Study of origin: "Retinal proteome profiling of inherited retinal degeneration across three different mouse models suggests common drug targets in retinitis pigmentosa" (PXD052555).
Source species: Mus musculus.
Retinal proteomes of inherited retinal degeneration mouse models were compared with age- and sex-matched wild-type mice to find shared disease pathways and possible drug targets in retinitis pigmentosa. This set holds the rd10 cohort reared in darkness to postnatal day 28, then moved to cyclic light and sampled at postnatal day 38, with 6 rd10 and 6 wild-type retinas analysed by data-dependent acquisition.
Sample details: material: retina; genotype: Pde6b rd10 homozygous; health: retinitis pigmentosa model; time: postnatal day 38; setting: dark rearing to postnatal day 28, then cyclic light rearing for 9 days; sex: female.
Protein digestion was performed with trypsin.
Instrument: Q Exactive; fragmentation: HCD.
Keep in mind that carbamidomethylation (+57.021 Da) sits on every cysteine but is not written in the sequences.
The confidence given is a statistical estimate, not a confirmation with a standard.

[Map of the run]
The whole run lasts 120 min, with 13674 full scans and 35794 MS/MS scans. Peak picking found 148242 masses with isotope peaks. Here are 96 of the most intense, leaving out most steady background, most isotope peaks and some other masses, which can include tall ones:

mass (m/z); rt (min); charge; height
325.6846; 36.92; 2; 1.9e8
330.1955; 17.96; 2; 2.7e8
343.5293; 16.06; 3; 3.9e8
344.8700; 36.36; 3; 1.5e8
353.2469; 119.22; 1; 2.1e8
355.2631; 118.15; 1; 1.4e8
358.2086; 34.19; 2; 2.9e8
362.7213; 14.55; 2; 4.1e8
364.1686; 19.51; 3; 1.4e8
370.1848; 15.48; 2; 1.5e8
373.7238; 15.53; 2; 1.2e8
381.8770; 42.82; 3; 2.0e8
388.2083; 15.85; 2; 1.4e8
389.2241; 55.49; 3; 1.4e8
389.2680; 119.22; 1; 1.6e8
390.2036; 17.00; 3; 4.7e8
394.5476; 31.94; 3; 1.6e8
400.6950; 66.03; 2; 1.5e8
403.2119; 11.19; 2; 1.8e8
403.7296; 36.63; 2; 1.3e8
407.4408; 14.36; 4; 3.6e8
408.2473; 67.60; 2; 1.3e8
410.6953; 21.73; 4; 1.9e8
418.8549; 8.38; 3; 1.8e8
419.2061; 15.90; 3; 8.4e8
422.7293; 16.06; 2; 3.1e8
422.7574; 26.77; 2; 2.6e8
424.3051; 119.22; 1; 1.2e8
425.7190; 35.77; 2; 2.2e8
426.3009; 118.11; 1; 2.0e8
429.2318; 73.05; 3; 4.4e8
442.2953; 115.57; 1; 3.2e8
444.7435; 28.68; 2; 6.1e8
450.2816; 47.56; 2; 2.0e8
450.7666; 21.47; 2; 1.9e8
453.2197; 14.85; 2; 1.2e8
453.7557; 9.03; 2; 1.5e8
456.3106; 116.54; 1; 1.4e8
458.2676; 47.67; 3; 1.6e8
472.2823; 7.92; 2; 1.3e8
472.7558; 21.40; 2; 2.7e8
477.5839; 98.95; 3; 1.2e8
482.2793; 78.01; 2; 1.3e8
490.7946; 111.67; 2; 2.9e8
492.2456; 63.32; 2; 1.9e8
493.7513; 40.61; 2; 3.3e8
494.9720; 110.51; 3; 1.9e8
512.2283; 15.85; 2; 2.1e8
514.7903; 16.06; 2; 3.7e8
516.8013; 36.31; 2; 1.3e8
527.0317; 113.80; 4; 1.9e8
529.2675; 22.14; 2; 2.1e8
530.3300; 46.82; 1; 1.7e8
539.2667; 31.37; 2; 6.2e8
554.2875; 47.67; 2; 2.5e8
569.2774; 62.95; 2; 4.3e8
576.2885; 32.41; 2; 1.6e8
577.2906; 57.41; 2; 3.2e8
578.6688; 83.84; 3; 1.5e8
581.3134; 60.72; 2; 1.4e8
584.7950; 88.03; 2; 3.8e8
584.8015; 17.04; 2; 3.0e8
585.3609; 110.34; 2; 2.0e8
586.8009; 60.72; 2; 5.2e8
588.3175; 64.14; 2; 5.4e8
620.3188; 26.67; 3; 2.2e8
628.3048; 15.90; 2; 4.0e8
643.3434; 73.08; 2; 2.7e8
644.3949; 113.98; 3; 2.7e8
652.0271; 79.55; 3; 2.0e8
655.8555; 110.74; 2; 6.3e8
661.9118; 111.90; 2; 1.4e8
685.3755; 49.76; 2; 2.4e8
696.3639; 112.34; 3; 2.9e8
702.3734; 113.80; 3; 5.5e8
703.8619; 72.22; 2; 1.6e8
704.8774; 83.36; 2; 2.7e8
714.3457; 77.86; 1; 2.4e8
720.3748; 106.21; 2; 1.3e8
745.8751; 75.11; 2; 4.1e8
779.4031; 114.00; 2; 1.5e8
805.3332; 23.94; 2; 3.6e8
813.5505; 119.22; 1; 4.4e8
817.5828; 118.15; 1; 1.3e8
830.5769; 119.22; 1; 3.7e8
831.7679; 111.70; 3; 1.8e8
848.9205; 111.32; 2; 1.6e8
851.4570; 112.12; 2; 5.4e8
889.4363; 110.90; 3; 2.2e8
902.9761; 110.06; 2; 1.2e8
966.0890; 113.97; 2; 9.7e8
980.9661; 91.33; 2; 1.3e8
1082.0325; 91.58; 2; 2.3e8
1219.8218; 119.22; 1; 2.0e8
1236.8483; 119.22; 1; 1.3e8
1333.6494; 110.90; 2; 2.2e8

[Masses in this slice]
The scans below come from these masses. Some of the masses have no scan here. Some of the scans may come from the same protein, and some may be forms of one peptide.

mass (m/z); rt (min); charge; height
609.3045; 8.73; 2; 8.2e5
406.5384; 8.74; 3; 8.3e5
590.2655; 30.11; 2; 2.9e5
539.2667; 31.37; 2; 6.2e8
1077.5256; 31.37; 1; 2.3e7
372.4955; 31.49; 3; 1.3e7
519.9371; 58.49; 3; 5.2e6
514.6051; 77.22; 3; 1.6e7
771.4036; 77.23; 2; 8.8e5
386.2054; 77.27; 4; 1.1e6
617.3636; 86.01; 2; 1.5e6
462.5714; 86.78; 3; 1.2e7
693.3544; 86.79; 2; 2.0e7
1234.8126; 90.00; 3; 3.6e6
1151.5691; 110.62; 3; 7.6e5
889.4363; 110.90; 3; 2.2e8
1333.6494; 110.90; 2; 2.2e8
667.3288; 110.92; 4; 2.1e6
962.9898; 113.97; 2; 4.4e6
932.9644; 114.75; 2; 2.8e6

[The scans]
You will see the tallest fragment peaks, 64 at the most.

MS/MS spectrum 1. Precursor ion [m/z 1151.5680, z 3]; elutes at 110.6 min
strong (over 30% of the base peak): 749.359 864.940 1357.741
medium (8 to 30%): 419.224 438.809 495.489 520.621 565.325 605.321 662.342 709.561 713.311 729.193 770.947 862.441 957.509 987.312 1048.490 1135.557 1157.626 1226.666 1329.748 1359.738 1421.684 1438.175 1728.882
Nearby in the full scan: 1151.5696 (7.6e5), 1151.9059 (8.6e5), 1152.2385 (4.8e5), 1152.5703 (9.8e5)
Annotated peaks: 419.224 y4+ | 749.359 y7+ +SGW | 862.441 y8+ +I | 1135.557 y10+ +CL | 1421.684 y13+ +GTQ | 957.509 b10+ | 1157.626 b12+ +SI | 1357.741 b14+ +SL | 1329.748 a14+
Suggested sequence: SAASLNSRVASISLPTSCASAGTQCLISGWGNTK - weak
Protein: Serine protease 1 (PRSS1, P00760, Bos taurus), a common contaminant, if the peptide is right

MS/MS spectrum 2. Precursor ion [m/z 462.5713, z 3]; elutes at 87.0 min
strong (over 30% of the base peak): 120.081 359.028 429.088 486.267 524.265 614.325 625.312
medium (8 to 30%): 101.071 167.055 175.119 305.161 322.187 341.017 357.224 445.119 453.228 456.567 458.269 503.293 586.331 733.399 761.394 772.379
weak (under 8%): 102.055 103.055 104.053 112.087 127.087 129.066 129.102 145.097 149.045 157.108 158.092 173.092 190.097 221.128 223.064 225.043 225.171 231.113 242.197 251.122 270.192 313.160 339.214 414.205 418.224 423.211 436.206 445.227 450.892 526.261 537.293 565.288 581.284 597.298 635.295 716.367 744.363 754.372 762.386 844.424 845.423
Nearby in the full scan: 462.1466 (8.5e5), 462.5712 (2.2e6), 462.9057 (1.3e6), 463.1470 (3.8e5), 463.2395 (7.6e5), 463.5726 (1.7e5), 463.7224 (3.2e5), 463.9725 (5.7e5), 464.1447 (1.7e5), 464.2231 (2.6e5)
Annotated peaks: 175.119 y1+ +R | 322.187 y2+ +F | 453.228 y3+ +M | 524.265 y4+ +A | 625.312 y5+ +T | 313.160 y5++ | 772.379 y6+ +F | 270.192 b2+ +RI | 357.224 b3+ +S | 486.267 b4+ +E | 614.325 b5+ +Q | 761.394 b6+ +F | 157.108 y1-H2O+ | 158.092 y1-NH3+ | 305.161 y2-NH3+ | 436.206 y3-NH3+ | 754.372 y6-H2O+ | 127.087 b2-NH3++ | 339.214 b3-H2O+ | 597.298 b5-NH3+ | 744.363 b6-NH3+ | 844.424 b7-H2O+ | 423.211 b7-NH3++ | 242.197 a2+ | 458.269 a4+ | 586.331 a5+ | 733.399 a6+ | 456.567 prec-H2O+++ | 145.097 int(TA-CO) | 173.092 int(TA) | 101.071 Imm-Q | 102.055 Imm-E | 104.053 Imm-M | 112.087 Imm-R-NH3 | 120.081 Imm-F
Suggested sequence: RISEQFTAMFR - very strong
Protein: Tubulin beta-4B chain (Tubb4b, P68372) (or a close relative)

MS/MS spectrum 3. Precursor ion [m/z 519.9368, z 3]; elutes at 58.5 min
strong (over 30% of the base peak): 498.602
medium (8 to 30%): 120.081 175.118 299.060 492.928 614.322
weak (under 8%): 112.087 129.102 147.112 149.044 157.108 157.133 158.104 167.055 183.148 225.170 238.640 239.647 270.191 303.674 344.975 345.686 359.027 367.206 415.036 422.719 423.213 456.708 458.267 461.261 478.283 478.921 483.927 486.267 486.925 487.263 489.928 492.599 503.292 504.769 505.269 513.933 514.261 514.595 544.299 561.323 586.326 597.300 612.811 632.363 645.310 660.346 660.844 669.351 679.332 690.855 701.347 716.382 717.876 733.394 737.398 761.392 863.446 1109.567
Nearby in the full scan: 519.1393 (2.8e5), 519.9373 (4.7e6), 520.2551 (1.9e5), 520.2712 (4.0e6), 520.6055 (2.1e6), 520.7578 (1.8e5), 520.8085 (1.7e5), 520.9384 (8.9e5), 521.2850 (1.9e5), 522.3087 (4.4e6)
Against scan 2, this peptide measures about 172.10 Da heavier. Shared peaks include that scan's b2+, b4+, b5+, b6+ and y1+.
Annotated peaks: 175.118 y1+ +R | 478.283 y3+ +FR | 239.647 y3++ | 701.347 y11++ | 270.191 b2+ +RI | 486.267 b4+ +SE | 614.322 b5+ +Q | 761.392 b6+ +F | 157.108 y1-H2O+ | 461.261 y3-NH3+ | 561.323 y4-CH4SO+ | 632.363 y5-CH4SO+ | 679.332 y5-NH3+ | 669.351 y11-CH4SO++ | 597.300 b5-NH3+ | 422.719 b7-H2O++ | 423.213 b7-NH3++ | 586.326 a5+ | 733.394 a6+ | 498.602 prec-CH4SO+++ | 513.933 prec-H2O+++ | 514.261 prec-NH3+++ | 112.087 Imm-R-NH3 | 120.081 Imm-F | 514.595 prec-NH3+++ isotope
Suggested sequence: RISEQFTAM[Oxidation]FRR - very strong
Protein: Tubulin beta-4B chain (Tubb4b, P68372) (or a close relative)

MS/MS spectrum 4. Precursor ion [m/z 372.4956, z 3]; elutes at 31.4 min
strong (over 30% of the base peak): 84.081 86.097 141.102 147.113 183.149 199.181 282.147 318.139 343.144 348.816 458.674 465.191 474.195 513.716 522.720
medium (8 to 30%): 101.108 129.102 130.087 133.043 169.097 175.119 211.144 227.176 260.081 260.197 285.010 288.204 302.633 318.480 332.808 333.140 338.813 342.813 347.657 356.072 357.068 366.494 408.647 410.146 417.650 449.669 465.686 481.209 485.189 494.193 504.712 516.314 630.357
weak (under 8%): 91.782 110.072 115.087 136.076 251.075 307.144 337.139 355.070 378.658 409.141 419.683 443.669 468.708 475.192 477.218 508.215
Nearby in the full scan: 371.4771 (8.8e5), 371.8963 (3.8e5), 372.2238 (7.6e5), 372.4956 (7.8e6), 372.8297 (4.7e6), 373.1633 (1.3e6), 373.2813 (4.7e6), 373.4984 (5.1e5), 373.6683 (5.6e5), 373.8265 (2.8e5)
Annotated peaks: 147.113 y1+ +K | 307.144 y2+ +C | 481.209 y4+ +SS | 417.650 y7++ +LSD[Cation:Ca] | 474.195 y8++ +I | 522.720 y9++ +P | 348.816 y9+++ | 169.097 b2+ +AP | 129.102 y1-H2O+ | 130.087 y1-NH3+ | 408.647 y7-H2O++ | 409.141 y7-NH3++ | 465.191 y8-H2O++ | 465.686 y8-NH3++ | 513.716 y9-H2O++ | 141.102 a2+ | 366.494 prec-H2O+++ | 84.081 Imm-K-NH3 | 86.097 Imm-L/I | 101.108 Imm-K | 133.043 Imm-C(cam)
Suggested sequence: APILSDSSCK + a calcium ion in place of two protons (+37.947 Da) (site open) - strong
Protein: Serine protease 1 (PRSS1, P00760, Bos taurus), a common contaminant

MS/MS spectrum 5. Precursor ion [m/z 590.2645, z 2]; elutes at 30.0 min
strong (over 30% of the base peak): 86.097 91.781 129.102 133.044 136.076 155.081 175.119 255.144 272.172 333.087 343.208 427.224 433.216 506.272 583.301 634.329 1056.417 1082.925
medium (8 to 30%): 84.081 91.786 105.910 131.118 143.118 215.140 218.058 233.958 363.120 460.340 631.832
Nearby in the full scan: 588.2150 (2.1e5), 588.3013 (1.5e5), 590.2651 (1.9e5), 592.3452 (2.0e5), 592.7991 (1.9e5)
Annotated peaks: 175.119 y1+ +R | 272.172 y2+ +P | 343.208 y3+ +A | 506.272 y4+ +Y | 634.329 y5+ +Q | 218.058 b2+ +CG | 333.087 b3+ +D | 255.144 y2-NH3+ | 133.044 a1+ | 136.076 Imm-Y
Suggested sequence: CGDNVQYAPR - very strong
Protein: Ephrin type-B receptor 2 (Ephb2, P54763)

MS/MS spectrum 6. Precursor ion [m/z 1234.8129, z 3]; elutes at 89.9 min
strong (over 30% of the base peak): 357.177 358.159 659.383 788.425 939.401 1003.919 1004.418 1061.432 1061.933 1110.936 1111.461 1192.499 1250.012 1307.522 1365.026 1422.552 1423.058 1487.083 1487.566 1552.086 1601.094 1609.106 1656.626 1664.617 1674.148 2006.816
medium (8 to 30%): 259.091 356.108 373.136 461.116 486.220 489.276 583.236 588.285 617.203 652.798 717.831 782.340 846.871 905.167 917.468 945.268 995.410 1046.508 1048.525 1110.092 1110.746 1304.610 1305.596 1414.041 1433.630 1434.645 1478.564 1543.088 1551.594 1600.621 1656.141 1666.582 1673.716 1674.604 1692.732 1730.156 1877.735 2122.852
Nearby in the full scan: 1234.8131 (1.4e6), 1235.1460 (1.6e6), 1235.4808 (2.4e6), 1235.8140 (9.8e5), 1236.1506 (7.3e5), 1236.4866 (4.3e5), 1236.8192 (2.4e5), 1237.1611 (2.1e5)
Annotated peaks: 489.276 y4+ | 659.383 y6+ +GL | 788.425 y7+ +E | 917.468 y8+ +E | 1046.508 y9+ +E | 588.285 y10++ +E | 1304.610 y11+ +E | 652.798 y11++ | 1433.630 y12+ +E | 939.401 y16++ | 2006.816 y17+ +E | 1003.919 y17++ | 1061.432 y18++ +D | 1192.499 y20++ +YV | 1250.012 y21++ +D | 1307.522 y22++ +D | 1365.026 y23++ +D | 1422.552 y24++ +D | 1487.083 y25++ +E | 1551.594 y26++ +E | 1609.106 y27++ +D | 358.159 b3+ +DEI | 486.220 b4+ +Q | 1673.716 y14-H2O+ | 995.410 y17-NH3++ | 1414.041 y24-NH3++ | 1478.564 y25-NH3++ | 1543.088 y26-NH3++ | 1664.617 y28-NH3++ | 583.236 b5-H2O+ | 259.091 int(EE) | 357.177 int(IQD) | 373.136 int(QDE) | 461.116 int(DDDD) | 1004.418 y17++ isotope | 1061.933 y18++ isotope | 1423.058 y24++ isotope | 1434.645 y12+ isotope | 1552.086 y26++ isotope
Suggested sequence: DEIQDEEDDDDYVDEGEEEEEEEEEGLRGEK - very strong
Protein: Acidic leucine-rich nuclear phosphoprotein 32 family member E (Anp32e, P97822)

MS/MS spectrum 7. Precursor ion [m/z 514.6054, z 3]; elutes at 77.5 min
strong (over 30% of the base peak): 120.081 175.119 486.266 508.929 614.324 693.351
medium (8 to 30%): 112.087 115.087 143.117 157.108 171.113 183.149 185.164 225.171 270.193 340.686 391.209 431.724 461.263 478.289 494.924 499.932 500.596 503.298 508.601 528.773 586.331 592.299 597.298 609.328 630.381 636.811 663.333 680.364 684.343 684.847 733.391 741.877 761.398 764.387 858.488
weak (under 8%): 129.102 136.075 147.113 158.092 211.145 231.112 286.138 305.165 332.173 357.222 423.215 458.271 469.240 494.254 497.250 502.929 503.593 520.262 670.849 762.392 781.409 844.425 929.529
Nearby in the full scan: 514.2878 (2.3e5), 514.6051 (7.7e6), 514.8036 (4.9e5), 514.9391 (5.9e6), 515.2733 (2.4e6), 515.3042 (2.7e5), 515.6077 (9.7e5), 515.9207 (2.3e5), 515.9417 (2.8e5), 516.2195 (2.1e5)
Relative to scan 3, the neutral mass is about 15.99 Da lighter. The peaks in common include that scan's b2+, b4+, b5+, b6+, y1+ and y3+. Shifted by that mass, divided by the ion's charge: scan 3's y11++ to 693.351.
Annotated peaks: 175.119 y1+ +R | 478.289 y3+ +FR | 609.328 y4+ +M | 305.165 y4++ | 680.364 y5+ +A | 340.686 y5++ | 781.409 y6+ +T | 391.209 y6++ | 528.773 y8++ +QF | 636.811 y10++ +SE | 693.351 y11++ +I | 270.193 b2+ +RI | 357.222 b3+ +S | 486.266 b4+ +E | 614.324 b5+ +Q | 761.398 b6+ +F | 431.724 b7++ +T | 684.343 b11++ | 157.108 y1-H2O+ | 158.092 y1-NH3+ | 461.263 y3-NH3+ | 592.299 y4-NH3+ | 663.333 y5-NH3+ | 332.173 y5-NH3++ | 764.387 y6-NH3+ | 520.262 y8-NH3++ | 469.240 b4-NH3+ | 597.298 b5-NH3+ | 844.425 b7-H2O+ | 458.271 a4+ | 586.331 a5+ | 508.601 prec-H2O+++ | 508.929 prec-NH3+++ | 112.087 Imm-R-NH3 | 120.081 Imm-F | 684.847 b11++ isotope
Suggested sequence: RISEQFTAMFRR - very strong
Protein: Tubulin beta-4B chain (Tubb4b, P68372) (or a close relative)

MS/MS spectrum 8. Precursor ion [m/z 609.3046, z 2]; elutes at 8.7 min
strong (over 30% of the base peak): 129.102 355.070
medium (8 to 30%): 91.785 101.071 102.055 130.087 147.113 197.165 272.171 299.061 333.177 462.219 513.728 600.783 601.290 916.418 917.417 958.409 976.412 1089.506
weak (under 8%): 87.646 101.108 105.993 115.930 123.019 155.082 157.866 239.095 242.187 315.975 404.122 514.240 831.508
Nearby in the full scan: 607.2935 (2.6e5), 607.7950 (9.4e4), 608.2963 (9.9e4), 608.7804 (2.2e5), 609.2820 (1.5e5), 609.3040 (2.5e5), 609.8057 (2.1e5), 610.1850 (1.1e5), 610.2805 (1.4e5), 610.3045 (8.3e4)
Annotated peaks: 147.113 y1+ +K | 333.177 y3+ +GE | 462.219 y4+ +E | 1089.506 y9+ | 242.187 b2+ +KL | 129.102 y1-H2O+ | 130.087 y1-NH3+ | 958.409 y8-H2O+ | 101.108 a1+ | 101.071 Imm-Q | 102.055 Imm-E
Suggested sequence: KLEQEQEGEK - very strong
Protein: Beta-adducin (Add2, Q9QYB8)

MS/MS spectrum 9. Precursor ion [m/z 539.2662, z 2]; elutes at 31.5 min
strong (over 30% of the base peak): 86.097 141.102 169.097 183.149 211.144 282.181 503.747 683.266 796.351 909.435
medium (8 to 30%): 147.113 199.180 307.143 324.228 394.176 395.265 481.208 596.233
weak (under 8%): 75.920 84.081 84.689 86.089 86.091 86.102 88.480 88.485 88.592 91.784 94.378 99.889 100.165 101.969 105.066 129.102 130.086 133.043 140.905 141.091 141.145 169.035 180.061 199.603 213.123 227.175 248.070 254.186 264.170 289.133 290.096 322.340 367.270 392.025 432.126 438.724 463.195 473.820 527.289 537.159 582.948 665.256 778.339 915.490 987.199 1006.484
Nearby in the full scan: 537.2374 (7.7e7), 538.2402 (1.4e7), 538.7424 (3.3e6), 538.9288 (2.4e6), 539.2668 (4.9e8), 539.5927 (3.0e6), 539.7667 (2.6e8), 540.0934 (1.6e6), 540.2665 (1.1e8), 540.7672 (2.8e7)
Compared with scan 4, the neutral mass is about 37.95 Da lighter. The peaks in common include scan 4's b2+, y1+, y2+ and y4+. Moved by the same mass, divided by the ion's charge: that scan's y9++ to 503.747.
Annotated peaks: 147.113 y1+ +K | 307.143 y2+ +C | 394.176 y3+ +S | 481.208 y4+ +S | 596.233 y5+ +D | 683.266 y6+ +S | 796.351 y7+ +L | 909.435 y8+ +I | 1006.484 y9+ +P | 503.747 y9++ | 169.097 b2+ +AP | 282.181 b3+ +I | 395.265 b4+ +L | 129.102 y1-H2O+ | 130.086 y1-NH3+ | 289.133 y2-H2O+ | 463.195 y4-H2O+ | 665.256 y6-H2O+ | 778.339 y7-H2O+ | 264.170 b3-H2O+ | 141.102 a2+ | 254.186 a3+ | 367.270 a4+ | 183.149 int(PI-CO) | 199.180 int(IL-CO) | 211.144 int(PI) | 227.175 int(IL) | 248.070 int(SC) | 290.096 int(SDS) | 324.228 int(PIL) | 84.081 Imm-K-NH3 | 86.097 Imm-L/I | 133.043 Imm-C(cam)
Suggested sequence: APILSDSSCK - very strong
Protein: Serine protease 1 (PRSS1, P00760, Bos taurus), a common contaminant

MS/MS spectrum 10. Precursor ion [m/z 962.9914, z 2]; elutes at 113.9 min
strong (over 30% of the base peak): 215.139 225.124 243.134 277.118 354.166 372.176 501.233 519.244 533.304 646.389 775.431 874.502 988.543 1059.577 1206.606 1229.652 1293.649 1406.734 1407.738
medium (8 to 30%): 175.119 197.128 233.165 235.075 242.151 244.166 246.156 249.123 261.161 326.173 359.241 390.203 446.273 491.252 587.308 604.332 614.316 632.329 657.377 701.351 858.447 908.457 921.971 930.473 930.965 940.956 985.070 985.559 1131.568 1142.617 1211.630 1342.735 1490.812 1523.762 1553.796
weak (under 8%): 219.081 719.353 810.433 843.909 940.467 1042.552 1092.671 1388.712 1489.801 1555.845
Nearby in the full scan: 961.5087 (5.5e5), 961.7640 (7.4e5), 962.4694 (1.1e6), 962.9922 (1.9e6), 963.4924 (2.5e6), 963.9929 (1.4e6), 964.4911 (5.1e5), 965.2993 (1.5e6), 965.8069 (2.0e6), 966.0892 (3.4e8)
Annotated peaks: 175.119 y1+ +R | 246.156 y2+ +A | 359.241 y3+ +L | 446.273 y4+ +S | 533.304 y5+ +S | 646.389 y6+ +L | 775.431 y7+ +E | 874.502 y8+ +V | 988.543 y9+ +N | 1059.577 y10+ +A | 1206.606 y11+ +M[Oxidation] | 1293.649 y12+ +S | 1406.734 y13+ +L | 1553.796 y14+ +F | 243.134 b2+ +EL | 372.176 b3+ +E | 519.244 b4+ +F | 632.329 b5+ +L | 1042.552 y10-NH3+ | 1142.617 y11-CH4SO+ | 1229.652 y12-CH4SO+ | 1342.735 y13-CH4SO+ | 1388.712 y13-H2O+ | 1489.801 y14-CH4SO+ | 225.124 b2-H2O+ | 354.166 b3-H2O+ | 501.233 b4-H2O+ | 614.316 b5-H2O+ | 701.351 b6-H2O+ | 215.139 a2+ | 491.252 a4+ | 604.332 a5+ | 219.081 int(M[Oxidation]A) | 233.165 int(FL-CO) | 235.075 int(SM[Oxidation]) | 249.123 int(EF-CO) | 261.161 int(FL) | 277.118 int(EF) | 390.203 int(LEF) | 1407.738 y13+ isotope | 1490.812 y14-CH4SO+ isotope
Suggested sequence: ELEFLSM[Oxidation]ANVELSSLAR - very strong
Protein: Acidic leucine-rich nuclear phosphoprotein 32 family member E (Anp32e, P97822)

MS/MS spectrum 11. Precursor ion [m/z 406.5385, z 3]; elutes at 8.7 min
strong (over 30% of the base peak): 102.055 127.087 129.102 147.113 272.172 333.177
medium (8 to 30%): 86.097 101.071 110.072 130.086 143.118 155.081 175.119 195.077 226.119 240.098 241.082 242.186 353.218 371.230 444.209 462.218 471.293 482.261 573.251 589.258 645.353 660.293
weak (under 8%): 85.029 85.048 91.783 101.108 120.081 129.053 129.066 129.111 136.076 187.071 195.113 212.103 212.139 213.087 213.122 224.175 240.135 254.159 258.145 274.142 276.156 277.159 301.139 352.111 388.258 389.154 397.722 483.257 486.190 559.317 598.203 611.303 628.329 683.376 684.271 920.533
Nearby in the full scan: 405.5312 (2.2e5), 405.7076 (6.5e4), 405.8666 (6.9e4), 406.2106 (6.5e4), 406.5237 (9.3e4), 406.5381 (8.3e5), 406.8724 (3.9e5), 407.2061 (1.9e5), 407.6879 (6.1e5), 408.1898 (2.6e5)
Same neutral mass as scan 8, in a different charge state and at about the same time. Recurring here: scan 8's b2+, y1+, y3+ and y4+.
Annotated peaks: 147.113 y1+ +K | 276.156 y2+ +E | 333.177 y3+ +G | 462.218 y4+ +E | 242.186 b2+ +KL | 371.230 b3+ +E | 628.329 b5+ +QE | 129.102 y1-H2O+ | 130.086 y1-NH3+ | 258.145 y2-H2O+ | 444.209 y4-H2O+ | 573.251 y5-NH3+ | 224.175 b2-H2O+ | 353.218 b3-H2O+ | 482.261 b4-NH3+ | 611.303 b5-NH3+ | 101.108 a1+ | 86.097 Imm-L/I | 101.071 Imm-Q | 102.055 Imm-E
Suggested sequence: KLEQEQEGEK - very strong
Protein: Beta-adducin (Add2, Q9QYB8)

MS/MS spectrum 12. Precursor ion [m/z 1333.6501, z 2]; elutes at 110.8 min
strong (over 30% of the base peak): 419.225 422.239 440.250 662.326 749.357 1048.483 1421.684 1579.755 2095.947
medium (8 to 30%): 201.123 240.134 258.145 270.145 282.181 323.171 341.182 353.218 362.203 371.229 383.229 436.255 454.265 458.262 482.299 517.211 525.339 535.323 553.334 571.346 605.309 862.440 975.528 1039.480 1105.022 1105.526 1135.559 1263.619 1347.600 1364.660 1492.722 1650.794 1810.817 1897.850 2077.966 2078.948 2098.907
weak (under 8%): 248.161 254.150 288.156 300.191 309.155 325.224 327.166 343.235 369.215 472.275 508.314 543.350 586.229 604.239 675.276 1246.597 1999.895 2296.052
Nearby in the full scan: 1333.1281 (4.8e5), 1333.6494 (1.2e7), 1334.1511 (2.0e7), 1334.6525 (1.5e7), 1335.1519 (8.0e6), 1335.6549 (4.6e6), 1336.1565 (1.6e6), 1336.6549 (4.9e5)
Annotated peaks: 248.161 y2+ +TK | 362.203 y3+ +N | 419.225 y4+ +G | 605.309 y5+ +W | 662.326 y6+ +G | 749.357 y7+ +S | 862.440 y8+ +I | 975.528 y9+ +L | 1135.559 y10+ +C | 1263.619 y11+ +Q | 1364.660 y12+ +T | 1421.684 y13+ +G | 1492.722 y14+ +A | 1579.755 y15+ +S | 1650.794 y16+ +A | 1810.817 y17+ +C | 1897.850 y18+ +S | 2095.947 y20+ +PT | 1048.483 y20++ | 1105.022 y21++ +L | 2296.052 y22+ +S | 258.145 b3+ +VAS | 371.229 b4+ +I | 458.262 b5+ +S | 571.346 b6+ +L | 1246.597 y11-NH3+ | 2078.948 y20-NH3+ | 1039.480 y20-H2O++ | 240.134 b3-H2O+ | 353.218 b4-H2O+ | 440.250 b5-H2O+ | 553.334 b6-H2O+ | 343.235 a4+ | 543.350 a6+ | 201.123 int(SI) | 270.145 int(SIS-H2O) | 288.156 int(SIS) | 517.211 int(PTSCA) | 604.239 int(PTSCAS) | 1105.526 y21++ isotope
Suggested sequence: VASISLPTSCASAGTQCLISGWGNTK - very strong
Protein: Serine protease 1 (PRSS1, P00760, Bos taurus), a common contaminant

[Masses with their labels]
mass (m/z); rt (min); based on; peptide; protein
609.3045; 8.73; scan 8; KLEQEQEGEK; Add2
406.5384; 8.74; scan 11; KLEQEQEGEK; Add2
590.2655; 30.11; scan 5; CGDNVQYAPR; Ephb2
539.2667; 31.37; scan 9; APILSDSSCK; PRSS1 of Bos taurus, a contaminant
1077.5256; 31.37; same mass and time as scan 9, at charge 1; APILSDSSCK; PRSS1 of Bos taurus, a contaminant
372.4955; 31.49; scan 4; APILSDSSCK and a calcium ion in place of two protons (+37.947 Da), position not fixed by the fragments; PRSS1 of Bos taurus, a contaminant
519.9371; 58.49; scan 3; RISEQFTAM[Oxidation]FRR; Tubb4b (or a close relative)
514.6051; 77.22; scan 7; RISEQFTAMFRR; Tubb4b (or a close relative)
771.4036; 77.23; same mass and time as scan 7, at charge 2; RISEQFTAMFRR; Tubb4b (or a close relative)
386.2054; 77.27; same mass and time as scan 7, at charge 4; RISEQFTAMFRR; Tubb4b (or a close relative)
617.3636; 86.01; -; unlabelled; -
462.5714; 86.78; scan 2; RISEQFTAMFR; Tubb4b (or a close relative)
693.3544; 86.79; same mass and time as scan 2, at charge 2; RISEQFTAMFR; Tubb4b (or a close relative)
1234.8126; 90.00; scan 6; DEIQDEEDDDDYVDEGEEEEEEEEEGLRGEK; Anp32e
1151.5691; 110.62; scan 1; SAASLNSRVASISLPTSCASAGTQCLISGWGNTK (uncertain); PRSS1 of Bos taurus, a contaminant, if the peptide is right
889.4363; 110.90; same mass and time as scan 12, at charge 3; VASISLPTSCASAGTQCLISGWGNTK; PRSS1 of Bos taurus, a contaminant
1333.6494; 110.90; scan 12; VASISLPTSCASAGTQCLISGWGNTK; PRSS1 of Bos taurus, a contaminant
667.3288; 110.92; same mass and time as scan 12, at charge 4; VASISLPTSCASAGTQCLISGWGNTK; PRSS1 of Bos taurus, a contaminant
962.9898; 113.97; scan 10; ELEFLSM[Oxidation]ANVELSSLAR; Anp32e
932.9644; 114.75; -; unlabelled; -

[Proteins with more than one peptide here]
- Scans 2, 3 and 7: 2 peptides of Tubulin beta-4B chain (Tubb4b, P68372). These scans cover residues 380-391 of its 445 residues. Each could also come from a close relative.
- Scans 4, 9 and 12: 2 peptides of Serine protease 1 (PRSS1, P00760, Bos taurus), a common contaminant. These scans cover residues 123-148 and 163-172 of its 246 residues. Scan 1 may belong here too.
- Scans 6 and 10: 2 peptides of Acidic leucine-rich nuclear phosphoprotein 32 family member E (Anp32e, P97822). These scans cover residues 43-59 and 216-246 of its 260 residues.